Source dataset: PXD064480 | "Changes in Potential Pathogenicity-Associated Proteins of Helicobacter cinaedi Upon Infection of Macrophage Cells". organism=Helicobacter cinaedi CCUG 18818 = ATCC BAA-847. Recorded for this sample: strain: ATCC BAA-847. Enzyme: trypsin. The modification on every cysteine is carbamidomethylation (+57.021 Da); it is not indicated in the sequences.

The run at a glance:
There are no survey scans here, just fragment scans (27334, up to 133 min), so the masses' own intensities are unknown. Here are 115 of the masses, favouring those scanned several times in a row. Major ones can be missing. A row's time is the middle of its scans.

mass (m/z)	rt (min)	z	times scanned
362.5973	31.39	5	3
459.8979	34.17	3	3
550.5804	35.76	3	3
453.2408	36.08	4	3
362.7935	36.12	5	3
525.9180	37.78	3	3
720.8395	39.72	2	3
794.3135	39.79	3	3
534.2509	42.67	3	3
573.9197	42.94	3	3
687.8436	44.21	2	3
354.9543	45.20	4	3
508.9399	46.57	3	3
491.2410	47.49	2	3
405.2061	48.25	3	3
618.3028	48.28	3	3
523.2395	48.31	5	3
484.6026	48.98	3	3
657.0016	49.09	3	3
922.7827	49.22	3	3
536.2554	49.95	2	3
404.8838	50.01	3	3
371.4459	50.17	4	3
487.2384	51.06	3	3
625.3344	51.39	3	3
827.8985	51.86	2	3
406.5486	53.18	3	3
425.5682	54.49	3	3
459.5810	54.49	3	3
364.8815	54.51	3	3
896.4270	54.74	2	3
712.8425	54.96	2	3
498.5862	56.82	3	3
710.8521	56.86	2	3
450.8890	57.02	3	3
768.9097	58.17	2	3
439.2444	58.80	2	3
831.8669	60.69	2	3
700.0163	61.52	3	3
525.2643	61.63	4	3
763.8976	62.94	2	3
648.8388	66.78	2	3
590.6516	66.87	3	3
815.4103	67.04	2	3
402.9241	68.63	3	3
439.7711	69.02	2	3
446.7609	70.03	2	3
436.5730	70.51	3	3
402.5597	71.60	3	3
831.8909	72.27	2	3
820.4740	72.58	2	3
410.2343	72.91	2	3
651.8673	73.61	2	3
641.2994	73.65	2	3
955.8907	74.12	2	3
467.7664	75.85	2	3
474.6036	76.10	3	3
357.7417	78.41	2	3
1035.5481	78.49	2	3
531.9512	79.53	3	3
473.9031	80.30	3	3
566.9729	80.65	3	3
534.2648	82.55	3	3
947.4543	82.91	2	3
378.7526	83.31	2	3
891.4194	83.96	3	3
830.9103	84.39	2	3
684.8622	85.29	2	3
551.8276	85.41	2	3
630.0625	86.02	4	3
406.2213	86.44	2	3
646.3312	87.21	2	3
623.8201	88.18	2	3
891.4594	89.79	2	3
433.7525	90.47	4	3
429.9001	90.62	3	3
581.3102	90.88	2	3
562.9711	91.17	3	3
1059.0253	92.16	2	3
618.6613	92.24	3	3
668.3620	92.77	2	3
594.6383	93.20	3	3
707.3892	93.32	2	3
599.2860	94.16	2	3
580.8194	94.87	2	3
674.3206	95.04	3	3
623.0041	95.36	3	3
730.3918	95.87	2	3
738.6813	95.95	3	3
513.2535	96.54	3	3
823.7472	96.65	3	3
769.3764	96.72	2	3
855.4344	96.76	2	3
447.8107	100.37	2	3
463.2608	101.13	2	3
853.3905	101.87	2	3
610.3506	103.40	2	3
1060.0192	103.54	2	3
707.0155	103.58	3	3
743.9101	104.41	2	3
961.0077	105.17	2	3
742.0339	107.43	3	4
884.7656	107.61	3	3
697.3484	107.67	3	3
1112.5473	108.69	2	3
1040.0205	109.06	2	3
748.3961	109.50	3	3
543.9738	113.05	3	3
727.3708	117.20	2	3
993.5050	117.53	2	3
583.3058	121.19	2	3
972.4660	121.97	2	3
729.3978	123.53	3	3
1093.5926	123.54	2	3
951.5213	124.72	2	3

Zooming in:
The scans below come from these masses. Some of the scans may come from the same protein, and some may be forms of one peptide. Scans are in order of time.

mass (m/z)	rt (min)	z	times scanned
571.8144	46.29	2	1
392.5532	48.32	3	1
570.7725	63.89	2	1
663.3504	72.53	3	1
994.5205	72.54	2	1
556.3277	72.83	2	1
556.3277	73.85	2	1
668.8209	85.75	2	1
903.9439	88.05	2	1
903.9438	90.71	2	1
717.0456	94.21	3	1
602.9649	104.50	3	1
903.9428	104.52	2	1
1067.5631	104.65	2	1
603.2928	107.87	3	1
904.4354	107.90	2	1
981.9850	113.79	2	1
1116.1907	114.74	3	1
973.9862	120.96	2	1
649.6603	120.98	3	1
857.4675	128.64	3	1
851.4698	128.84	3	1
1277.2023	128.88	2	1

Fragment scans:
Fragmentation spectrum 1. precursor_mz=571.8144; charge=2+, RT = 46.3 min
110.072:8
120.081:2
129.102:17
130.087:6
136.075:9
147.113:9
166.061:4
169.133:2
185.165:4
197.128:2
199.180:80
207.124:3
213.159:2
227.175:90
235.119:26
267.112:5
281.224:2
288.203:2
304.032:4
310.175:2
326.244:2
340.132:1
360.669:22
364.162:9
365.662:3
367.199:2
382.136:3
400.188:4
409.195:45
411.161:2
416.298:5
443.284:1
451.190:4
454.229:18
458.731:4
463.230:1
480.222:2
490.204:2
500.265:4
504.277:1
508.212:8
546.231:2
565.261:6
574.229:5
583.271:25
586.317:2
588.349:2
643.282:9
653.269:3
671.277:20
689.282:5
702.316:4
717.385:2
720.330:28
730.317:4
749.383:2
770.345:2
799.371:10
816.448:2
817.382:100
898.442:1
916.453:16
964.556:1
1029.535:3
Explained peaks:
* 147.113 = y1
* 310.175 = y2
* 367.199 = y3
* 454.229 = y4
* 583.271 = y5
* 720.330 = y6
* 360.669 = y6++
* 817.382 = y7
* 409.195 = y7++
* 916.453 = y8
* 458.731 = y8++
* 1029.535 = y9
* 227.175 = b2
* 326.244 = b3
* 129.102 = y1-H2O
* 130.087 = y1-NH3
* 565.261 = y5-H2O
* 702.316 = y6-H2O
* 799.371 = y7-H2O
* 400.188 = y7-H2O++
* 898.442 = y8-H2O
* 199.180 = a2
* 169.133 = int VP-CO
* 185.165 = int LV-CO
* 197.128 = int VP
* 207.124 = int PH-CO
* 213.159 = int LV
* 235.119 = int PH
* 364.162 = int PHE
* 411.161 = int HESG
* 451.190 = int PHES
* 463.230 = int VPHE
* 508.212 = int PHESG
* 671.277 = int PHESGY
* 110.072 = Imm-H
* 136.075 = Imm-Y
Putative IDs:
  LLVPHESGYK (99%)
Source protein: Multifunctional fusion protein (rpoB, A0ABN0B7Z4)

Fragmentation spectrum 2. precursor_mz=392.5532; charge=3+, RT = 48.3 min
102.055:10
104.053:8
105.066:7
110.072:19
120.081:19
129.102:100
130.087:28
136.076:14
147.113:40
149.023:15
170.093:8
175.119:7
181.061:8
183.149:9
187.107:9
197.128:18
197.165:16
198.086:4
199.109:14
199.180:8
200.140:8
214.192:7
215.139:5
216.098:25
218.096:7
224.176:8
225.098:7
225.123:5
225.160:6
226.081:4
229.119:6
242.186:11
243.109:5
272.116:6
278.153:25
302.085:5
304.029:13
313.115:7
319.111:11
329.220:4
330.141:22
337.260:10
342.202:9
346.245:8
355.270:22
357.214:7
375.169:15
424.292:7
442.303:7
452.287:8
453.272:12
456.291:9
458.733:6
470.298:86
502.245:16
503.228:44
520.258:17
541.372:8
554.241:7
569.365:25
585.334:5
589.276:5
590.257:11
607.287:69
Explained peaks:
* 147.113 = y1
* 278.153 = y2
* 520.258 = y4
* 607.287 = y5
* 242.186 = b2
* 355.270 = b3
* 470.298 = b4
* 569.365 = b5
* 129.102 = y1-H2O
* 130.087 = y1-NH3
* 375.169 = y3-NH3
* 502.245 = y4-H2O
* 503.228 = y4-NH3
* 589.276 = y5-H2O
* 590.257 = y5-NH3
* 458.733 = y8-H2O++
* 224.176 = b2-H2O
* 225.160 = b2-NH3
* 337.260 = b3-H2O
* 452.287 = b4-H2O
* 453.272 = b4-NH3
* 214.192 = a2
* 442.303 = a4
* 541.372 = a5
* 187.107 = int VS
* 198.086 = int SQ-H2O
* 216.098 = int SQ
* 229.119 = int ID
* 243.109 = int QN
* 330.141 = int SQN
* 342.202 = int LID
* 104.053 = Imm-M
Putative IDs:
  KLIDVSQNMK (99%)
Source protein: Multifunctional fusion protein (rpoB, A0ABN0B7Z4)

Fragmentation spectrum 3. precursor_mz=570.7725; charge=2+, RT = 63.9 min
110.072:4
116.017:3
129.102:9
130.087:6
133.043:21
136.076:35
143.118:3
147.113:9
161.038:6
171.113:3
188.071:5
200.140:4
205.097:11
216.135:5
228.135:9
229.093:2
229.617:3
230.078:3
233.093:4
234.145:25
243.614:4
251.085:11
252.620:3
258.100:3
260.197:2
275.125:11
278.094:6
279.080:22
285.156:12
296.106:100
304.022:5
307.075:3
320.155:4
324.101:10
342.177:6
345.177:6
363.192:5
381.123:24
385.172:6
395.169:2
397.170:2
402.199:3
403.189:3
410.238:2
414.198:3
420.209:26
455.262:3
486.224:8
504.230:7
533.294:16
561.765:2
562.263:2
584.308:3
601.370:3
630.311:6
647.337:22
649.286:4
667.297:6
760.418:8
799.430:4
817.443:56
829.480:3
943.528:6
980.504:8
Explained peaks:
* 147.113 = y1
* 234.145 = y2
* 420.209 = y4
* 533.294 = y5
* 647.337 = y6
* 760.418 = y7
* 817.443 = y8
* 980.504 = y9
* 324.101 = b2
* 381.123 = b3
* 129.102 = y1-H2O
* 130.087 = y1-NH3
* 216.135 = y2-H2O
* 345.177 = y3-H2O
* 402.199 = y4-H2O
* 630.311 = y6-NH3
* 799.430 = y8-H2O
* 133.043 = a1
* 296.106 = a2
* 561.765 = precursor-H2O++
* 562.263 = precursor-NH3++
* 143.118 = int GL-CO
* 171.113 = int GL
* 200.140 = int LN-CO
* 228.135 = int LN
* 285.156 = int GLN
* 414.198 = int NLGE
* 136.076 = Imm-Y
Putative IDs:
  CYGLNLGESK (99%)
Source protein: Multifunctional fusion protein (rpoB, A0ABN0B7Z4)

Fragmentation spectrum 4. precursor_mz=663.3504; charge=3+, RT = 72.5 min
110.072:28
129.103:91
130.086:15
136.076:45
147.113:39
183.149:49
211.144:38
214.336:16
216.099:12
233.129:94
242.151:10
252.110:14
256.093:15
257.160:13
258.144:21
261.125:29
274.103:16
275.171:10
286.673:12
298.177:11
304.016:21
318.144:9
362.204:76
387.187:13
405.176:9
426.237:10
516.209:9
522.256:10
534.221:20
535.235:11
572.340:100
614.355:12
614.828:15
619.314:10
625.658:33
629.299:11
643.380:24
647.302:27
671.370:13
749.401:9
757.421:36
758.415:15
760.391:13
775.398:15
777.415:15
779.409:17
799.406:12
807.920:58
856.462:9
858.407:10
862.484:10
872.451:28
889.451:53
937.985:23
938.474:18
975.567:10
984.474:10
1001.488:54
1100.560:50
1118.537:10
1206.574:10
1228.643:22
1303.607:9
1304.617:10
Explained peaks:
* 147.113 = y1
* 275.171 = y2
* 362.204 = y3
* 572.340 = y5
* 286.673 = y5++
* 643.380 = y6
* 757.421 = y7
* 872.451 = y8
* 1001.488 = y9
* 1100.560 = y10
* 1228.643 = y11
* 614.828 = y11++
* 671.370 = y12++
* 779.409 = y14++
* 807.920 = y15++
* 889.451 = y16++
* 937.985 = y17++
* 625.658 = y17+++
* 211.144 = b2
* 647.302 = b6
* 760.391 = b7
* 129.103 = y1-H2O
* 130.086 = y1-NH3
* 257.160 = y2-H2O
* 258.144 = y2-NH3
* 984.474 = y9-NH3
* 799.406 = y15-NH3++
* 629.299 = b6-H2O
* 183.149 = a2
* 216.099 = int SQ
* 233.129 = int PY-CO
* 256.093 = int GSE-H2O
* 261.125 = int PY
* 274.103 = int GSE
* 298.177 = int PIS
* 318.144 = int PYG
* 387.187 = int GSEL
* 405.176 = int PYGS
* 426.237 = int PISQ
* 534.221 = int PYGSE
* 136.076 = Imm-Y
Putative IDs:
  IPYGSELKVEDNAPISQK (99%)
Source protein: Multifunctional fusion protein (rpoB, A0ABN0B7Z4)

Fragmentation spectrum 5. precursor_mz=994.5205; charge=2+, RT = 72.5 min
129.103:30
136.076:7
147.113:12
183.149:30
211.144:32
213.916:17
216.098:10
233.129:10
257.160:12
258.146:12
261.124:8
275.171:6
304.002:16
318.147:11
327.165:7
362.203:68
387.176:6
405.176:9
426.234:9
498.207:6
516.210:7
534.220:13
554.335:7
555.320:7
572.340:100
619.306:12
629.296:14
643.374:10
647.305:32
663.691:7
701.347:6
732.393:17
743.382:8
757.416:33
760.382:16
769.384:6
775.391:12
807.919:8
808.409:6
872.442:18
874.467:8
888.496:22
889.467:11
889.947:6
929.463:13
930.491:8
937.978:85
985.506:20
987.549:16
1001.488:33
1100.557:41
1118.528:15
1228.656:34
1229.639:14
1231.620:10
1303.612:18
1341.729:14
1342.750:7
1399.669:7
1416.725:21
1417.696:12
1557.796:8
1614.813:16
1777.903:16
The same neutral mass as scan 4, in a different charge state and at about the same time. The peaks in common include scan 4's y7, y8, y9, y10, y11, y15++, y16++ and y17++.
Explained peaks:
* 147.113 = y1
* 275.171 = y2
* 362.203 = y3
* 572.340 = y5
* 643.374 = y6
* 757.416 = y7
* 872.442 = y8
* 1001.488 = y9
* 1100.557 = y10
* 1228.656 = y11
* 1341.729 = y12
* 1557.796 = y14
* 1614.813 = y15
* 807.919 = y15++
* 1777.903 = y16
* 889.467 = y16++
* 937.978 = y17++
* 211.144 = b2
* 647.305 = b6
* 760.382 = b7
* 888.496 = b8
* 987.549 = b9
* 1231.620 = b11
* 1416.725 = b13
* 129.103 = y1-H2O
* 257.160 = y2-H2O
* 258.146 = y2-NH3
* 554.335 = y5-H2O
* 555.320 = y5-NH3
* 929.463 = y17-NH3++
* 629.296 = b6-H2O
* 1399.669 = b13-NH3
* 183.149 = a2
* 619.306 = a6
* 732.393 = a7
* 985.506 = precursor-H2O++
* 216.098 = int SQ
* 233.129 = int PY-CO
* 261.124 = int PY
* 318.147 = int PYG
* 405.176 = int PYGS
* 426.234 = int PISQ
* 534.220 = int PYGSE
* 136.076 = Imm-Y
Putative IDs:
  IPYGSELKVEDNAPISQK (99%)
Source protein: Multifunctional fusion protein (rpoB, A0ABN0B7Z4)

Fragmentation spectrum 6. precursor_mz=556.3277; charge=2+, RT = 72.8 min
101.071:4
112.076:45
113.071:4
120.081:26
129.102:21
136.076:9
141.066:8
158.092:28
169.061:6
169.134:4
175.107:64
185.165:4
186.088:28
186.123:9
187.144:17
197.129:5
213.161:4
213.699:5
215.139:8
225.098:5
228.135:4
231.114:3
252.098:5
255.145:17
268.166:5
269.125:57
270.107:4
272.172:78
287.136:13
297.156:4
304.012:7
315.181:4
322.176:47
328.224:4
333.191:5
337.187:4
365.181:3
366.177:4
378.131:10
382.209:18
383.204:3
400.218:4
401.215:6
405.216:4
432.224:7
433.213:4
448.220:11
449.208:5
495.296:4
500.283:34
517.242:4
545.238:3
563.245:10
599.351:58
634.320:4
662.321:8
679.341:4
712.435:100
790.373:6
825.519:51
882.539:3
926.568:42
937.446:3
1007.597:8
Explained peaks:
* 272.172 = y2
* 401.215 = y3
* 500.283 = y4
* 599.351 = y5
* 712.435 = y6
* 825.519 = y7
* 926.568 = y8
* 186.088 = b2
* 287.136 = b3
* 400.218 = b4
* 255.145 = y2-NH3
* 383.204 = y3-H2O
* 169.061 = b2-NH3
* 269.125 = b3-H2O
* 270.107 = b3-NH3
* 382.209 = b4-H2O
* 495.296 = b5-H2O
* 158.092 = a2
* 185.165 = int LV-CO
* 187.144 = int TI-CO
* 197.129 = int TI-H2O
* 213.161 = int LV
* 215.139 = int TI
* 328.224 = int TIL
Putative IDs:
  NATILVVEPR (99%)
Source protein: Multifunctional fusion protein (rpoB, A0ABN0B7Z4)

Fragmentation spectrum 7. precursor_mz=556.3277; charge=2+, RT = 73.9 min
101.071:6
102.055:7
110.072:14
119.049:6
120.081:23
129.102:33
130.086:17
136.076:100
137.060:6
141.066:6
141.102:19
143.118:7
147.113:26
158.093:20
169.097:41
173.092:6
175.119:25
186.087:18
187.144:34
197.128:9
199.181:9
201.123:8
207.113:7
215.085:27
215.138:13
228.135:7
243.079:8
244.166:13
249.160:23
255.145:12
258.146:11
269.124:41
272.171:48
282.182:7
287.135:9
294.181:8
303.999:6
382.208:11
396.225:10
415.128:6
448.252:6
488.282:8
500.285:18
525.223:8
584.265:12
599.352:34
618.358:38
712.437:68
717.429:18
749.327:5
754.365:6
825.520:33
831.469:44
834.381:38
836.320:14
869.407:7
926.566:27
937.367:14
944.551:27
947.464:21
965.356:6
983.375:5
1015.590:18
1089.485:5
The same precursor as scan 6. Shared peaks include that scan's b2, b3, y2, y4, y5, y6, y7 and y8.
Explained peaks:
* 175.119 = y1
* 272.171 = y2
* 500.285 = y4
* 599.352 = y5
* 712.437 = y6
* 825.520 = y7
* 926.566 = y8
* 186.087 = b2
* 287.135 = b3
* 255.145 = y2-NH3
* 269.124 = b3-H2O
* 382.208 = b4-H2O
* 158.093 = a2
* 102.055 = Imm-E
Putative IDs:
  NATILVVEPR (99%)
Source protein: Multifunctional fusion protein (rpoB, A0ABN0B7Z4)

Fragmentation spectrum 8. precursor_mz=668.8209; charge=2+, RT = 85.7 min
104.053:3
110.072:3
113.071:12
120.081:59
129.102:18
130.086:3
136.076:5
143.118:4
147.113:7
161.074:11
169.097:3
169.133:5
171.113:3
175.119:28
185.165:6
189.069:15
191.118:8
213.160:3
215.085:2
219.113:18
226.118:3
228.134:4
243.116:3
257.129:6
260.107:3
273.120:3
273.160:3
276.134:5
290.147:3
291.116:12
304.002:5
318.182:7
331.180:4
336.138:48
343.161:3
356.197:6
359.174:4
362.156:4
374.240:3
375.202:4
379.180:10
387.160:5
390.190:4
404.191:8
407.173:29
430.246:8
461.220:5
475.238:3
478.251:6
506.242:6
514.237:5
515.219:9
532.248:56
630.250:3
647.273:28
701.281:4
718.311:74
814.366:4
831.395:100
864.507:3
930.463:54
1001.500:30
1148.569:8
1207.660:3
Explained peaks:
* 175.119 = y1
* 290.147 = y2
* 404.191 = y3
* 532.248 = y4
* 647.273 = y5
* 718.311 = y6
* 831.395 = y7
* 930.463 = y8
* 1001.500 = y9
* 1148.569 = y10
* 189.069 = b2
* 336.138 = b3
* 407.173 = b4
* 506.242 = b5
* 273.120 = y2-NH3
* 387.160 = y3-NH3
* 514.237 = y4-H2O
* 515.219 = y4-NH3
* 630.250 = y5-NH3
* 701.281 = y6-NH3
* 814.366 = y7-NH3
* 161.074 = a2
* 379.180 = a4
* 478.251 = a5
* 143.118 = int AV-CO
* 171.113 = int AV
* 185.165 = int VI-CO
* 191.118 = int FA-CO
* 213.160 = int VI
* 219.113 = int FA
* 318.182 = int FAV
* 104.053 = Imm-M
* 120.081 = Imm-F
Putative IDs:
  GMFAVIADQNDR (99%)
Source protein: Multifunctional fusion protein (rpoB, A0ABN0B7Z4)

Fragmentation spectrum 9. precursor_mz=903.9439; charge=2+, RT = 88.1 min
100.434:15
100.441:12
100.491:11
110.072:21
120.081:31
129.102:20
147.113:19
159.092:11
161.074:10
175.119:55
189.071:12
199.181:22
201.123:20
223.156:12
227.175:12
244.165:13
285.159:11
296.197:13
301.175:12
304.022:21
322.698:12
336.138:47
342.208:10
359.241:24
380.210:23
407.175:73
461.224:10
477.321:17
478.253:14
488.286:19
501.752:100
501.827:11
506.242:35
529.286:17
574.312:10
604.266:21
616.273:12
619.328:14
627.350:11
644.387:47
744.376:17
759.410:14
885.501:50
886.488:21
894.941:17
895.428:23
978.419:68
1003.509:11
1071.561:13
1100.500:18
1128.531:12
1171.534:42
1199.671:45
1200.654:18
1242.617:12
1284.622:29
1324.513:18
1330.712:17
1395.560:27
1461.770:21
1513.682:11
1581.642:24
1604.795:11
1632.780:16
Relative to scan 8, this peptide measures about 470.25 Da heavier. The peaks in common include scan 8's b2, b3, b4, b5 and y1.
Explained peaks:
* 175.119 = y1
* 359.241 = y3
* 488.286 = y4
* 644.387 = y5
* 759.410 = y6
* 501.752 = y8++
* 189.071 = b2
* 336.138 = b3
* 407.175 = b4
* 506.242 = b5
* 619.328 = b6
* 1632.780 = b15
* 342.208 = y3-NH3
* 627.350 = y5-NH3
* 1100.500 = y9-NH3
* 1171.534 = y10-NH3
* 1284.622 = y11-NH3
* 161.074 = a2
* 894.941 = precursor-H2O++
* 895.428 = precursor-NH3++
* 120.081 = Imm-F
Putative IDs:
  GMFAVIADQN(deam)DREAIR (95%)
Source protein: Multifunctional fusion protein (rpoB, A0ABN0B7Z4)

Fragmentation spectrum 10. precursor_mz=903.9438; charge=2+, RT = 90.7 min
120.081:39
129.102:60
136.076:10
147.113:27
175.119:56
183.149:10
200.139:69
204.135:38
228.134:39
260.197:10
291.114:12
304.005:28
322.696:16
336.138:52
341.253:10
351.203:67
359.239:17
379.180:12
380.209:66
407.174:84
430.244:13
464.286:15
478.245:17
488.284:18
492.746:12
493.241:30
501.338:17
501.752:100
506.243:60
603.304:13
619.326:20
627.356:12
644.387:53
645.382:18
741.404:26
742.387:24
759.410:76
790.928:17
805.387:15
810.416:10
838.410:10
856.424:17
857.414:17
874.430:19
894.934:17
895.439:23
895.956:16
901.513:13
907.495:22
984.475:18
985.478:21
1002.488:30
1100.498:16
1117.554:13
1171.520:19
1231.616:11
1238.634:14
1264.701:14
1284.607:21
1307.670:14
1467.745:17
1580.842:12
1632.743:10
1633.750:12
Same precursor as scan 9, but 3 min later. Shared peaks include that scan's b5, b6, y1, y3, y4, y5, y6 and y8++.
Explained peaks:
* 175.119 = y1
* 359.239 = y3
* 488.284 = y4
* 644.387 = y5
* 759.410 = y6
* 874.430 = y7
* 1002.488 = y8
* 501.752 = y8++
* 336.138 = b3
* 407.174 = b4
* 506.243 = b5
* 619.326 = b6
* 805.387 = b8
* 627.356 = y5-NH3
* 741.404 = y6-H2O
* 742.387 = y6-NH3
* 856.424 = y7-H2O
* 857.414 = y7-NH3
* 984.475 = y8-H2O
* 985.478 = y8-NH3
* 492.746 = y8-H2O++
* 493.241 = y8-NH3++
* 1100.498 = y9-NH3
* 1171.520 = y10-NH3
* 1284.607 = y11-NH3
* 379.180 = a4
* 478.245 = a5
* 894.934 = precursor-H2O++
* 895.439 = precursor-NH3++
* 120.081 = Imm-F
Putative IDs:
  GMFAVIADQN(deam)DREAIR (99%)
Source protein: Multifunctional fusion protein (rpoB, A0ABN0B7Z4)

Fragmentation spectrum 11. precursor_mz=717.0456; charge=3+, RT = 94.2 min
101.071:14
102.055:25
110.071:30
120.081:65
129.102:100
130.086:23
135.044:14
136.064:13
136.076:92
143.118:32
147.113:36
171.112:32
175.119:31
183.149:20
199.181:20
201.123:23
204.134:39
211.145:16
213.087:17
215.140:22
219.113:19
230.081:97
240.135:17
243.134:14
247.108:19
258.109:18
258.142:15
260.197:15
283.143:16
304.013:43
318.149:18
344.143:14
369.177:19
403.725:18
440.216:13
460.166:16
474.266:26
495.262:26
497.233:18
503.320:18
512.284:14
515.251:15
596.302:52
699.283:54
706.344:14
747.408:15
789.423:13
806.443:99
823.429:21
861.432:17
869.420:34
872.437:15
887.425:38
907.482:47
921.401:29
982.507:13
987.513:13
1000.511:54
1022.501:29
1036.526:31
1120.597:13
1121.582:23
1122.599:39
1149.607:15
Explained peaks:
* 147.113 = y1
* 495.262 = y4
* 596.302 = y5
* 806.443 = y7
* 403.725 = y7++
* 907.482 = y8
* 1036.526 = y9
* 1149.607 = y10
* 171.112 = b2
* 318.149 = b3
* 887.425 = b9
* 1000.511 = b10
* 129.102 = y1-H2O
* 130.086 = y1-NH3
* 789.423 = y7-NH3
* 823.429 = b9-CH4SO
* 869.420 = b9-H2O
* 982.507 = b10-H2O
* 143.118 = a2
* 102.055 = Imm-E
* 120.081 = Imm-F
Putative IDs:
  GLM(ox)AKPDGTIIETPITSNFK (99%)
Source protein: Multifunctional fusion protein (rpoB, A0ABN0B7Z4)

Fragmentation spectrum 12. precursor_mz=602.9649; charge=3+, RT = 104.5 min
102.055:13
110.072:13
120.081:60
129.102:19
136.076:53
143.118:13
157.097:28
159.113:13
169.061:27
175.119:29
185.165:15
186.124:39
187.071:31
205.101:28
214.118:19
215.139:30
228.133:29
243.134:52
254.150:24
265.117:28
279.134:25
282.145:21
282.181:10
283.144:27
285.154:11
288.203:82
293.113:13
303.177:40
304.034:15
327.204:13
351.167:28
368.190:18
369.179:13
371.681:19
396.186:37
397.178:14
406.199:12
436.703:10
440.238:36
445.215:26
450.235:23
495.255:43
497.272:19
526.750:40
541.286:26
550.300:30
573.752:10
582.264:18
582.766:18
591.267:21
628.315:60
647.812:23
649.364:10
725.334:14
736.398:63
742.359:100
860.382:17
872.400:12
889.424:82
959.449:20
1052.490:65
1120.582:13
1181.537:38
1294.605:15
Explained peaks:
* 175.119 = y1
* 303.177 = y3
* 440.238 = y4
* 541.286 = y5
* 628.315 = y6
* 742.359 = y7
* 371.681 = y7++
* 889.424 = y8
* 445.215 = y8++
* 1052.490 = y9
* 526.750 = y9++
* 1181.537 = y10
* 591.267 = y10++
* 1294.605 = y11
* 647.812 = y11++
* 187.071 = b2
* 725.334 = y7-NH3
* 872.400 = y8-NH3
* 436.703 = y8-NH3++
* 582.264 = y10-H2O++
* 582.766 = y10-NH3++
* 169.061 = b2-H2O
* 282.145 = b3-H2O
* 396.186 = b4-H2O
* 397.178 = b4-NH3
* 495.255 = b5-H2O
* 102.055 = a1
* 186.124 = int NV-CO
* 214.118 = int NV
* 215.139 = int LE-CO
* 228.133 = int LN
* 243.134 = int LE
* 265.117 = int EY-CO
* 285.154 = int GLN
* 293.113 = int EY
* 327.204 = int LNV
* 406.199 = int LEY
* 110.072 = Imm-H
* 120.081 = Imm-F
* 136.076 = Imm-Y
Putative IDs:
  EGLNVLEYFNSTHGAR (99%)
Source protein: Multifunctional fusion protein (rpoB, A0ABN0B7Z4)
Probable second peptide in the scan: TMETPKGDVISVFDLR, 3+, precursor 603.31. Ions: y2 288.203, y4 550.300, y5 649.364, y6 736.398, b8 860.382, b9 959.449

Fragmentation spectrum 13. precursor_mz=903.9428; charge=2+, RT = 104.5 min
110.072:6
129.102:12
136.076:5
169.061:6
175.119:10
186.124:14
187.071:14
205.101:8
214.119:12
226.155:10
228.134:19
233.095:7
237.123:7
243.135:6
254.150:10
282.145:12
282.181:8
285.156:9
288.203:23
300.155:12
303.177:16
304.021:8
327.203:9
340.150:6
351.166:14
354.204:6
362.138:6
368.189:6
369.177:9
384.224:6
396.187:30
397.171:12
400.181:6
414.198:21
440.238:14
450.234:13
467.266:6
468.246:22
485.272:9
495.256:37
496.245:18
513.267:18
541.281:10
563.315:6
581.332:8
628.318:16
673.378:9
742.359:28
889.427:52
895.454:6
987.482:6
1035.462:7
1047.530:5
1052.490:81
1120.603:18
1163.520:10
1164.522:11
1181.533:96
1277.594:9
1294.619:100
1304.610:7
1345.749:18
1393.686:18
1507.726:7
Same neutral mass as scan 12, in a different charge state and at about the same time. Recurring here: that scan's y4, y5, y6, y7, y8, y9, y10 and y11.
Explained peaks:
* 175.119 = y1
* 303.177 = y3
* 440.238 = y4
* 541.281 = y5
* 628.318 = y6
* 742.359 = y7
* 889.427 = y8
* 1052.490 = y9
* 1181.533 = y10
* 1294.619 = y11
* 1393.686 = y12
* 1507.726 = y13
* 187.071 = b2
* 300.155 = b3
* 414.198 = b4
* 513.267 = b5
* 1035.462 = y9-NH3
* 1163.520 = y10-H2O
* 1277.594 = y11-NH3
* 169.061 = b2-H2O
* 282.145 = b3-H2O
* 396.187 = b4-H2O
* 397.171 = b4-NH3
* 495.256 = b5-H2O
* 496.245 = b5-NH3
* 485.272 = a5
* 186.124 = int NV-CO
* 214.119 = int NV
* 228.134 = int LN
* 243.135 = int LE
* 285.156 = int GLN
* 327.203 = int LNV
* 384.224 = int GLNV
* 110.072 = Imm-H
* 136.076 = Imm-Y
* 1164.522 = y10-H2O M+1
Putative IDs:
  EGLNVLEYFNSTHGAR (99%)
Source protein: Multifunctional fusion protein (rpoB, A0ABN0B7Z4)

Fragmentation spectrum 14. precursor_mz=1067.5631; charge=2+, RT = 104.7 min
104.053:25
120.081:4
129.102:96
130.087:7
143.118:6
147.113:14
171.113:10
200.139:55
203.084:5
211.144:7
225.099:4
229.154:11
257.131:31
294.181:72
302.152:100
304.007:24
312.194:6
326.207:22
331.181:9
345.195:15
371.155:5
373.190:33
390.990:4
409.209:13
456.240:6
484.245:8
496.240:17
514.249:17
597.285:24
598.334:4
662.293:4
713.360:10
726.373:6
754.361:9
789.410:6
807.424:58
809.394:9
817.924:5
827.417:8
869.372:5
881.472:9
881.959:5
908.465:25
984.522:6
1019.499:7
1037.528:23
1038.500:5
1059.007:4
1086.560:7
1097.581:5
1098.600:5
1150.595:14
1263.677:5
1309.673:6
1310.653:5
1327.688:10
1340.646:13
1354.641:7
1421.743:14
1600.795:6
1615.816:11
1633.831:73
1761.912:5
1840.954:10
Explained peaks:
* 147.113 = y1
* 294.181 = y2
* 409.209 = y3
* 496.240 = y4
* 597.285 = y5
* 807.424 = y7
* 908.465 = y8
* 1037.528 = y9
* 1150.595 = y10
* 1263.677 = y11
* 1421.743 = y13
* 1633.831 = y15
* 1761.912 = y16
* 881.472 = y16++
* 171.113 = b2
* 302.152 = b3
* 373.190 = b4
* 598.334 = b6
* 713.360 = b7
* 984.522 = b10
* 1097.581 = b11
* 1327.688 = b13
* 1840.954 = b18
* 129.102 = y1-H2O
* 130.087 = y1-NH3
* 789.410 = y7-H2O
* 1019.499 = y9-H2O
* 1615.816 = y15-H2O
* 484.245 = b10-NH3++
* 1309.673 = b13-H2O
* 1310.653 = b13-NH3
* 143.118 = a2
* 345.195 = a4
* 200.139 = int AK
* 203.084 = int MA
* 211.144 = int PI
* 312.194 = int TPI
* 331.181 = int MAK
* 371.155 = int PDGT
* 514.249 = int PITSN(deam)
* 104.053 = Imm-M
* 120.081 = Imm-F
Putative IDs:
  GLMAKPDGTIIETPITSN(deam)FK (99%)
Source protein: Multifunctional fusion protein (rpoB, A0ABN0B7Z4)

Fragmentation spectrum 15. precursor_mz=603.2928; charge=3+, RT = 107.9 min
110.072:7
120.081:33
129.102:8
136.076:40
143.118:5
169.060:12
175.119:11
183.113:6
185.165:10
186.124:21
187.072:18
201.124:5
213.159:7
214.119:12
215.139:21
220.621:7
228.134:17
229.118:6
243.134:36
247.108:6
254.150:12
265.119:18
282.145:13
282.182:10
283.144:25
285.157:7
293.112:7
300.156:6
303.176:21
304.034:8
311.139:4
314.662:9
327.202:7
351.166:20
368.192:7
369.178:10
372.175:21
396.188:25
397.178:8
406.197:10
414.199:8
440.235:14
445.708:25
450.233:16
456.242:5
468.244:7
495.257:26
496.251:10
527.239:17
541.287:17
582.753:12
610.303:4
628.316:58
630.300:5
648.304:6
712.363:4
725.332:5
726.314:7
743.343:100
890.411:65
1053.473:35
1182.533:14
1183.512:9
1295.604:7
Relative to scan 12, this peptide measures about 0.98 Da heavier. Shared peaks include scan 12's b2, y1, y3, y4, y5 and y6. Shifted by that mass, divided by the ion's charge: that scan's y7 to 743.343, y7++ to 372.175, y8 to 890.411, y8++ to 445.708, y9 to 1053.473.
Explained peaks:
* 175.119 = y1
* 303.176 = y3
* 440.235 = y4
* 220.621 = y4++
* 541.287 = y5
* 628.316 = y6
* 314.662 = y6++
* 743.343 = y7
* 372.175 = y7++
* 890.411 = y8
* 445.708 = y8++
* 1053.473 = y9
* 527.239 = y9++
* 1182.533 = y10
* 1295.604 = y11
* 648.304 = y11++
* 187.072 = b2
* 300.156 = b3
* 414.199 = b4
* 610.303 = y6-H2O
* 725.332 = y7-H2O
* 726.314 = y7-NH3
* 582.753 = y10-H2O++
* 169.060 = b2-H2O
* 282.145 = b3-H2O
* 396.188 = b4-H2O
* 397.178 = b4-NH3
* 495.257 = b5-H2O
* 185.165 = int VL-CO
* 186.124 = int NV-CO
* 213.159 = int VL
* 214.119 = int NV
* 215.139 = int LE-CO
* 228.134 = int LN
* 243.134 = int LE
* 265.119 = int EY-CO
* 283.144 = int YF-CO
* 285.157 = int GLN
* 293.112 = int EY
* 311.139 = int YF
* 327.202 = int LNV
* 406.197 = int LEY
* 456.242 = int NVLE
* 110.072 = Imm-H
* 120.081 = Imm-F
* 136.076 = Imm-Y
Putative IDs:
  EGLNVLEYFN(deam)STHGAR (99%)
Source protein: Multifunctional fusion protein (rpoB, A0ABN0B7Z4)

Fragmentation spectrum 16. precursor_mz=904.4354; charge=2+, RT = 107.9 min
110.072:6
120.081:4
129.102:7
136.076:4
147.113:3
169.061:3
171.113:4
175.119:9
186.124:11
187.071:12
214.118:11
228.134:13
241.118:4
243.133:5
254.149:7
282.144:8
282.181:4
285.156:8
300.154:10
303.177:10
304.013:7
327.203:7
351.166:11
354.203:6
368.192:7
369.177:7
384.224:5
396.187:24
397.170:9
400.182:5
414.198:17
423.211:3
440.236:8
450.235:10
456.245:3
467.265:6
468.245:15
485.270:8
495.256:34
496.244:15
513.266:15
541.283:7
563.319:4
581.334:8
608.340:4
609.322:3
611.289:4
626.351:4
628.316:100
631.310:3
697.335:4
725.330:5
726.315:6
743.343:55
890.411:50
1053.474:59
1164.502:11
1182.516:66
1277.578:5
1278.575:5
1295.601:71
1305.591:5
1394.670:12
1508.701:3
Same neutral mass as scan 15, at another charge and at about the same time. The peaks in common include that scan's y4, y5, y6, y7, y8, y9, y10 and y11.
Explained peaks:
* 175.119 = y1
* 303.177 = y3
* 440.236 = y4
* 541.283 = y5
* 628.316 = y6
* 743.343 = y7
* 890.411 = y8
* 1053.474 = y9
* 1182.516 = y10
* 1295.601 = y11
* 1394.670 = y12
* 1508.701 = y13
* 187.071 = b2
* 300.154 = b3
* 414.198 = b4
* 513.266 = b5
* 626.351 = b6
* 423.211 = y4-NH3
* 611.289 = y6-NH3
* 725.330 = y7-H2O
* 726.315 = y7-NH3
* 1164.502 = y10-H2O
* 1277.578 = y11-H2O
* 1278.575 = y11-NH3
* 169.061 = b2-H2O
* 282.144 = b3-H2O
* 396.187 = b4-H2O
* 397.170 = b4-NH3
* 495.256 = b5-H2O
* 496.244 = b5-NH3
* 608.340 = b6-H2O
* 609.322 = b6-NH3
* 485.270 = a5
* 171.113 = int GL
* 186.124 = int NV-CO
* 214.118 = int NV
* 228.134 = int LN
* 243.133 = int LE
* 285.156 = int GLN
* 327.203 = int LNV
* 384.224 = int GLNV
* 456.245 = int NVLE
* 110.072 = Imm-H
* 120.081 = Imm-F
* 136.076 = Imm-Y
Putative IDs:
  EGLNVLEYFN(deam)STHGAR (99%)
Source protein: Multifunctional fusion protein (rpoB, A0ABN0B7Z4)

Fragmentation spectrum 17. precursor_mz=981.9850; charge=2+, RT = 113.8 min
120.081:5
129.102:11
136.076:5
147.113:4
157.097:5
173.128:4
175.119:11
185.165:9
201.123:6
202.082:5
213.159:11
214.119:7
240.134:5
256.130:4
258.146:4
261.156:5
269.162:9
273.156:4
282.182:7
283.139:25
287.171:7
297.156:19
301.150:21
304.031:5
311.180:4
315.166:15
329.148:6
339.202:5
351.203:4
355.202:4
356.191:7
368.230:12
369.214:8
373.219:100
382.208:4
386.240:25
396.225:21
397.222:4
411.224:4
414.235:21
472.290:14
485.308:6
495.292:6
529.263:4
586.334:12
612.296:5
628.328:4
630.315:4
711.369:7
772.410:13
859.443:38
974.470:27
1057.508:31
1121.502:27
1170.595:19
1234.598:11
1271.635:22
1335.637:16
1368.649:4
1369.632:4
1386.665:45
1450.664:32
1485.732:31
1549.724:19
Explained peaks:
* 175.119 = y1
* 373.219 = y3
* 472.290 = y4
* 586.334 = y5
* 772.410 = y6
* 859.443 = y7
* 974.470 = y8
* 1121.502 = y9
* 1234.598 = y10
* 1335.637 = y11
* 1450.664 = y12
* 1549.724 = y13
* 157.097 = b2
* 214.119 = b3
* 301.150 = b4
* 414.235 = b5
* 628.328 = b7
* 356.191 = y3-NH3
* 1057.508 = y9-CH4SO
* 1170.595 = y10-CH4SO
* 1271.635 = y11-CH4SO
* 1386.665 = y12-CH4SO
* 1485.732 = y13-CH4SO
* 283.139 = b4-H2O
* 396.225 = b5-H2O
* 495.292 = b6-H2O
* 711.369 = b8-H2O
* 129.102 = a2
* 273.156 = a4
* 386.240 = a5
* 173.128 = int SI-CO
* 185.165 = int IV-CO
* 201.123 = int SI
* 202.082 = int GGS
* 213.159 = int IV
* 240.134 = int GSI-H2O
* 258.146 = int GSI
* 315.166 = int GGSI
Putative IDs:
  VGGSIVDTIM(ox)DSWNVPTR (99%)
Source protein: Multifunctional fusion protein (rpoB, A0ABN0B7Z4)

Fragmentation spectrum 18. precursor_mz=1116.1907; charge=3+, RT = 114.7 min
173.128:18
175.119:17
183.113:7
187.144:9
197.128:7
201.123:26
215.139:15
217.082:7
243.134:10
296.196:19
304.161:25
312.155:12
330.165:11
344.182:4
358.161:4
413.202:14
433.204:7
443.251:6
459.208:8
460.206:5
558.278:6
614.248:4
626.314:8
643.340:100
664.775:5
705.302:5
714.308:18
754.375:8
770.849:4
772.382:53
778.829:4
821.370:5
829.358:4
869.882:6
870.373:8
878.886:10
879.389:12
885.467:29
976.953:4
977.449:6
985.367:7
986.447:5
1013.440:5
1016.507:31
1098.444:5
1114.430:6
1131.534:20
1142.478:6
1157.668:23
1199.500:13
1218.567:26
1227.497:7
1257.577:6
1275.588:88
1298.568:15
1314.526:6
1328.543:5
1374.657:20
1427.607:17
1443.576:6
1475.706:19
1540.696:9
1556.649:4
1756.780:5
Explained peaks:
* 175.119 = y1
* 304.161 = y2
* 433.204 = y3
* 643.340 = y5
* 772.382 = y6
* 885.467 = y7
* 1016.507 = y8
* 1131.534 = y9
* 1218.567 = y10
* 1275.588 = y11
* 1374.657 = y12
* 1475.706 = y13
* 201.123 = b2
* 443.251 = b4
* 558.278 = b5
* 1013.440 = b9
* 1142.478 = b10
* 1199.500 = b11
* 1298.568 = b12
* 1427.607 = b13
* 714.308 = b13++
* 1540.696 = b14
* 770.849 = b14++
* 821.370 = b15++
* 1756.780 = b16
* 878.886 = b16++
* 626.314 = y5-NH3
* 754.375 = y6-H2O
* 1257.577 = y11-H2O
* 183.113 = b2-H2O
* 296.196 = b3-H2O
* 705.302 = b13-H2O++
* 869.882 = b16-H2O++
* 976.953 = b18-H2O++
* 173.128 = a2
* 187.144 = int TI-CO
* 197.128 = int TI-H2O
* 215.139 = int TI
* 217.082 = int TD
* 243.134 = int IE
* 312.155 = int ITD-H2O
* 330.165 = int ITD
* 344.182 = int TIE
* 358.161 = int IED
* 459.208 = int TIED
* 879.389 = b16++ M+1
* 977.449 = b18-H2O++ M+1
Putative IDs:
  VTIEDCGTHEGVEITDITVGSDMIEPLEER at M+2 (99%)
Source protein: Multifunctional fusion protein (rpoB, A0ABN0B7Z4)

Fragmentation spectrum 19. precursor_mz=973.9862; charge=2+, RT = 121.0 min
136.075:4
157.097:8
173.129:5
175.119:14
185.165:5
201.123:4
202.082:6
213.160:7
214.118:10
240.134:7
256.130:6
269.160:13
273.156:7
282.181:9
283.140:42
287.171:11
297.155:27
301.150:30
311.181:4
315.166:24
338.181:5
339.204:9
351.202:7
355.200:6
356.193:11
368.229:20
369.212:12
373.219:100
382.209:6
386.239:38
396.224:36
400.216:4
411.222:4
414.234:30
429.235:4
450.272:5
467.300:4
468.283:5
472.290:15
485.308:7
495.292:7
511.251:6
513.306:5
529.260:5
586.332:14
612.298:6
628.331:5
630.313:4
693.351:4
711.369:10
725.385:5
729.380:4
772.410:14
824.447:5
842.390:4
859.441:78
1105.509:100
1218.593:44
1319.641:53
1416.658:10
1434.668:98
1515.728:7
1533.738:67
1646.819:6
Against scan 17, this peptide measures about 16.00 Da lighter. Shared peaks include that scan's b5, b7, y1, y3, y4, y5, y6 and y7. Shifted by that mass: that scan's y9 to 1105.509, y10 to 1218.593, y11 to 1319.641, y12 to 1434.668, y13 to 1533.738.
Explained peaks:
* 175.119 = y1
* 373.219 = y3
* 472.290 = y4
* 586.332 = y5
* 772.410 = y6
* 859.441 = y7
* 1105.509 = y9
* 1218.593 = y10
* 1319.641 = y11
* 1434.668 = y12
* 1533.738 = y13
* 1646.819 = y14
* 157.097 = b2
* 214.118 = b3
* 301.150 = b4
* 414.234 = b5
* 513.306 = b6
* 628.331 = b7
* 729.380 = b8
* 356.193 = y3-NH3
* 1416.658 = y12-H2O
* 1515.728 = y13-H2O
* 283.140 = b4-H2O
* 396.224 = b5-H2O
* 495.292 = b6-H2O
* 711.369 = b8-H2O
* 824.447 = b9-H2O
* 273.156 = a4
* 386.239 = a5
* 485.308 = a6
* 173.129 = int SI-CO
* 185.165 = int IV-CO
* 201.123 = int SI
* 202.082 = int GGS
* 213.160 = int IV
* 315.166 = int GGSI
* 429.235 = int IVDT
Putative IDs:
  VGGSIVDTIMDSWNVPTR (99%)
Source protein: Multifunctional fusion protein (rpoB, A0ABN0B7Z4)

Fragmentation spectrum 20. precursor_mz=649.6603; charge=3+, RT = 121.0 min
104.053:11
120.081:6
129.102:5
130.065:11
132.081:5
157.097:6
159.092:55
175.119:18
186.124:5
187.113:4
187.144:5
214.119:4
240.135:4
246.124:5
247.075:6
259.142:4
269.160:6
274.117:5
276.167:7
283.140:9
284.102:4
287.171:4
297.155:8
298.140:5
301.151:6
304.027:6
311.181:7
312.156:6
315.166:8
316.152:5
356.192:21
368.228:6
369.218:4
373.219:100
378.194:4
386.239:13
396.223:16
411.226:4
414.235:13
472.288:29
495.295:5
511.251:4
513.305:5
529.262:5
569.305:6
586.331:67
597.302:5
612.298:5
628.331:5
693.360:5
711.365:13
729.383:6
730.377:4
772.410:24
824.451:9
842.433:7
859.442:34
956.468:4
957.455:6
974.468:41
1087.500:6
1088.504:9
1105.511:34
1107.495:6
Same neutral mass as scan 19, in a different charge state and at about the same time. Recurring here: that scan's b8, y1, y3, y4, y5, y6, y7 and y9.
Explained peaks:
* 175.119 = y1
* 276.167 = y2
* 373.219 = y3
* 187.113 = y3++
* 472.288 = y4
* 586.331 = y5
* 772.410 = y6
* 859.442 = y7
* 974.468 = y8
* 1105.511 = y9
* 157.097 = b2
* 214.119 = b3
* 301.151 = b4
* 414.235 = b5
* 513.305 = b6
* 628.331 = b7
* 729.383 = b8
* 259.142 = y2-NH3
* 356.192 = y3-NH3
* 569.305 = y5-NH3
* 378.194 = y6-NH3++
* 956.468 = y8-H2O
* 1087.500 = y9-H2O
* 283.140 = b4-H2O
* 396.223 = b5-H2O
* 495.295 = b6-H2O
* 711.365 = b8-H2O
* 824.451 = b9-H2O
* 129.102 = a2
* 186.124 = a3
* 386.239 = a5
* 246.124 = int SW-CO
* 247.075 = int MD
* 274.117 = int SW
* 298.140 = int VDT-H2O
* 315.166 = int GGSI
* 316.152 = int VDT
* 104.053 = Imm-M
* 159.092 = Imm-W
Putative IDs:
  VGGSIVDTIMDSWNVPTR (99%)
Source protein: Multifunctional fusion protein (rpoB, A0ABN0B7Z4)

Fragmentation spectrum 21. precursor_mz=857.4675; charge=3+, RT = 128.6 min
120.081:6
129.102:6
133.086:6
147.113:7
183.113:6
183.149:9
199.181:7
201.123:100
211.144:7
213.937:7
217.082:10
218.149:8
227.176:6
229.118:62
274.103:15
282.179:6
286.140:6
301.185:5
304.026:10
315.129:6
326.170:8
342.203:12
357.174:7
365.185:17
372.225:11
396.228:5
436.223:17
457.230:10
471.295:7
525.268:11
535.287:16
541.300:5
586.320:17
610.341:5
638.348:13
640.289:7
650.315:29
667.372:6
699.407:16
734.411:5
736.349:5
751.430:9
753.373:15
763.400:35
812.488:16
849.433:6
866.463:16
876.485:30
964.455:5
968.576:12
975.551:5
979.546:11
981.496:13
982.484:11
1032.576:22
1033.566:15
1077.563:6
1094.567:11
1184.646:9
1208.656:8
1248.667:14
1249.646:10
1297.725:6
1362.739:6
Explained peaks:
* 147.113 = y1
* 218.149 = y2
* 365.185 = y3
* 436.223 = y4
* 535.287 = y5
* 650.315 = y6
* 763.400 = y7
* 876.485 = y8
* 975.551 = y9
* 1032.576 = y10
* 1248.667 = y12
* 229.118 = b2
* 342.203 = b3
* 457.230 = b4
* 667.372 = b6
* 981.496 = b9
* 1094.567 = b10
* 129.102 = y1-H2O
* 301.185 = y3-CH4SO
* 372.225 = y4-CH4SO
* 471.295 = y5-CH4SO
* 586.320 = y6-CH4SO
* 699.407 = y7-CH4SO
* 812.488 = y8-CH4SO
* 968.576 = y10-CH4SO
* 1184.646 = y12-CH4SO
* 964.455 = b9-NH3
* 201.123 = a2
* 183.149 = int PI-CO
* 199.181 = int II-CO
* 211.144 = int PI
* 217.082 = int SE
* 227.176 = int II
* 274.103 = int SEG
* 282.179 = int PIA
* 286.140 = int EGV
* 315.129 = int ANE
* 326.170 = int IDP
* 357.174 = int NEI
* 525.268 = int PIANE
* 638.348 = int PIANEI
Putative IDs:
  DIIDPIANEILLSEGVLIDVAM(ox)AK at M+2 (98%)
Source protein: Multifunctional fusion protein (rpoB, A0ABN0B7Z4)

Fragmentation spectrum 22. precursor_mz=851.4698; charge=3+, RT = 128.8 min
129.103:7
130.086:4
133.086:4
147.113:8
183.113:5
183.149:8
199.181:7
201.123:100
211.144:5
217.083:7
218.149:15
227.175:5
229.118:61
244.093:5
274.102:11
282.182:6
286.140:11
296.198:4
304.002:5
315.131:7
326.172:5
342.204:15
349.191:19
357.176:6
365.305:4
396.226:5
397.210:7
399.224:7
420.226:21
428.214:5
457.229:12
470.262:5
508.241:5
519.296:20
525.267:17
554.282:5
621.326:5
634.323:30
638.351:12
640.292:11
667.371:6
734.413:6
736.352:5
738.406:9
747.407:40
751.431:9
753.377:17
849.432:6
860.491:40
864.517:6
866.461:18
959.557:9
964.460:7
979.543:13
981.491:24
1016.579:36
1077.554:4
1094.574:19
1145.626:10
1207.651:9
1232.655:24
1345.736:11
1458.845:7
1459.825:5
Explained peaks:
* 147.113 = y1
* 218.149 = y2
* 349.191 = y3
* 420.226 = y4
* 519.296 = y5
* 634.323 = y6
* 747.407 = y7
* 860.491 = y8
* 959.557 = y9
* 1016.579 = y10
* 1145.626 = y11
* 1232.655 = y12
* 1345.736 = y13
* 229.118 = b2
* 342.204 = b3
* 457.229 = b4
* 554.282 = b5
* 667.371 = b6
* 738.406 = b7
* 981.491 = b9
* 1094.574 = b10
* 1207.651 = b11
* 129.103 = y1-H2O
* 130.086 = y1-NH3
* 964.460 = b9-NH3
* 1077.554 = b10-NH3
* 201.123 = a2
* 183.149 = int PI-CO
* 199.181 = int II-CO
* 211.144 = int PI
* 217.083 = int SE
* 227.175 = int II
* 244.093 = int NE
* 274.102 = int SEG
* 282.182 = int PIA
* 286.140 = int EGV
* 315.131 = int ANE
* 326.172 = int IDP
* 357.176 = int NEI
* 396.226 = int PIAN
* 397.210 = int DPIA
* 399.224 = int EGVL
* 428.214 = int IANE
* 470.262 = int NEIL
* 525.267 = int PIANE
* 638.351 = int PIANEI
Putative IDs:
  DIIDPIANEILLSEGVLIDVAMAK (99%)
Source protein: Multifunctional fusion protein (rpoB, A0ABN0B7Z4)

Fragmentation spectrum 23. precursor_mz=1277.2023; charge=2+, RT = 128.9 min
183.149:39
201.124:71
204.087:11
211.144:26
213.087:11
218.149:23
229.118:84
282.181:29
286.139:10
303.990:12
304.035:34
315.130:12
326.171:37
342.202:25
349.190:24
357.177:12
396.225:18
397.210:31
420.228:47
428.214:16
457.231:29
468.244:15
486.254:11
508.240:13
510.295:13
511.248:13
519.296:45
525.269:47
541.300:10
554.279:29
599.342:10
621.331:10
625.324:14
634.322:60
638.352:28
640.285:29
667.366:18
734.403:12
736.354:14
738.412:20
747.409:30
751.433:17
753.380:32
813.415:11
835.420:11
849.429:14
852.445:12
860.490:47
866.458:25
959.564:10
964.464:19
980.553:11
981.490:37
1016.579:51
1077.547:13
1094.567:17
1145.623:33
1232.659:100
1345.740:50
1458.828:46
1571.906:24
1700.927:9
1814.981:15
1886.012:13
Explained peaks:
* 218.149 = y2
* 349.190 = y3
* 420.228 = y4
* 519.296 = y5
* 634.322 = y6
* 747.409 = y7
* 860.490 = y8
* 959.564 = y9
* 1016.579 = y10
* 1145.623 = y11
* 1232.659 = y12
* 1345.740 = y13
* 1458.828 = y14
* 1571.906 = y15
* 1814.981 = y17
* 1886.012 = y18
* 229.118 = b2
* 342.202 = b3
* 457.231 = b4
* 554.279 = b5
* 667.366 = b6
* 852.445 = b8
* 981.490 = b9
* 1094.567 = b10
* 835.420 = b8-NH3
* 964.464 = b9-NH3
* 1077.547 = b10-NH3
* 201.124 = a2
* 183.149 = int PI-CO
* 211.144 = int PI
* 213.087 = int DP
* 282.181 = int PIA
* 286.139 = int EGV
* 315.130 = int ANE
* 326.171 = int IDP
* 357.177 = int NEI
* 396.225 = int PIAN
* 397.210 = int DPIA
* 428.214 = int IANE
* 525.269 = int PIANE
* 638.352 = int PIANEI
Putative IDs:
  DIIDPIANEILLSEGVLIDVAMAK at M+1 (99%)
Source protein: Multifunctional fusion protein (rpoB, A0ABN0B7Z4)

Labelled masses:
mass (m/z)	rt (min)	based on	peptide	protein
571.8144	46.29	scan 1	LLVPHESGYK	rpoB
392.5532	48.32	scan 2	KLIDVSQNMK	rpoB
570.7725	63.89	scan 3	CYGLNLGESK	rpoB
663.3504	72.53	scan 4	IPYGSELKVEDNAPISQK	rpoB
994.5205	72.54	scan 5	IPYGSELKVEDNAPISQK	rpoB
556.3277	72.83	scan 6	NATILVVEPR	rpoB
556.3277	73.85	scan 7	NATILVVEPR	rpoB
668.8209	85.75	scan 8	GMFAVIADQNDR	rpoB
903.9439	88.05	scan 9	GMFAVIADQN(deam)DREAIR	rpoB
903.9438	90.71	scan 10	GMFAVIADQN(deam)DREAIR	rpoB
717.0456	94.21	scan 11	GLM(ox)AKPDGTIIETPITSNFK	rpoB
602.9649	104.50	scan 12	EGLNVLEYFNSTHGAR	rpoB
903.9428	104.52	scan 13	EGLNVLEYFNSTHGAR	rpoB
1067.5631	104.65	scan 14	GLMAKPDGTIIETPITSN(deam)FK	rpoB
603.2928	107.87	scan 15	EGLNVLEYFN(deam)STHGAR	rpoB
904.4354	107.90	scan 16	EGLNVLEYFN(deam)STHGAR	rpoB
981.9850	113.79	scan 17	VGGSIVDTIM(ox)DSWNVPTR	rpoB
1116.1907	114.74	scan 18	VTIEDCGTHEGVEITDITVGSDMIEPLEER at M+2	rpoB
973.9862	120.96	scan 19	VGGSIVDTIMDSWNVPTR	rpoB
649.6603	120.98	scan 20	VGGSIVDTIMDSWNVPTR	rpoB
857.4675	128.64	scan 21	DIIDPIANEILLSEGVLIDVAM(ox)AK at M+2	rpoB
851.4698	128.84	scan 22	DIIDPIANEILLSEGVLIDVAMAK	rpoB
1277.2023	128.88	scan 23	DIIDPIANEILLSEGVLIDVAMAK at M+1	rpoB

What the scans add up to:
- Scans 1, 2, 3, 4, 5, 6, 7, 8, 9, 10, 11, 12, 13, 14, 15, 16, 17, 18, 19, 20, 21, 22 and 23: 12 peptides of Multifunctional fusion protein (rpoB, A0ABN0B7Z4). These scans cover residues 2110-2145, 2164-2203, 2212-2235, 2263-2272, 2345-2354, 2410-2419, 2422-2457 and 2492-2507 of its 2891 residues.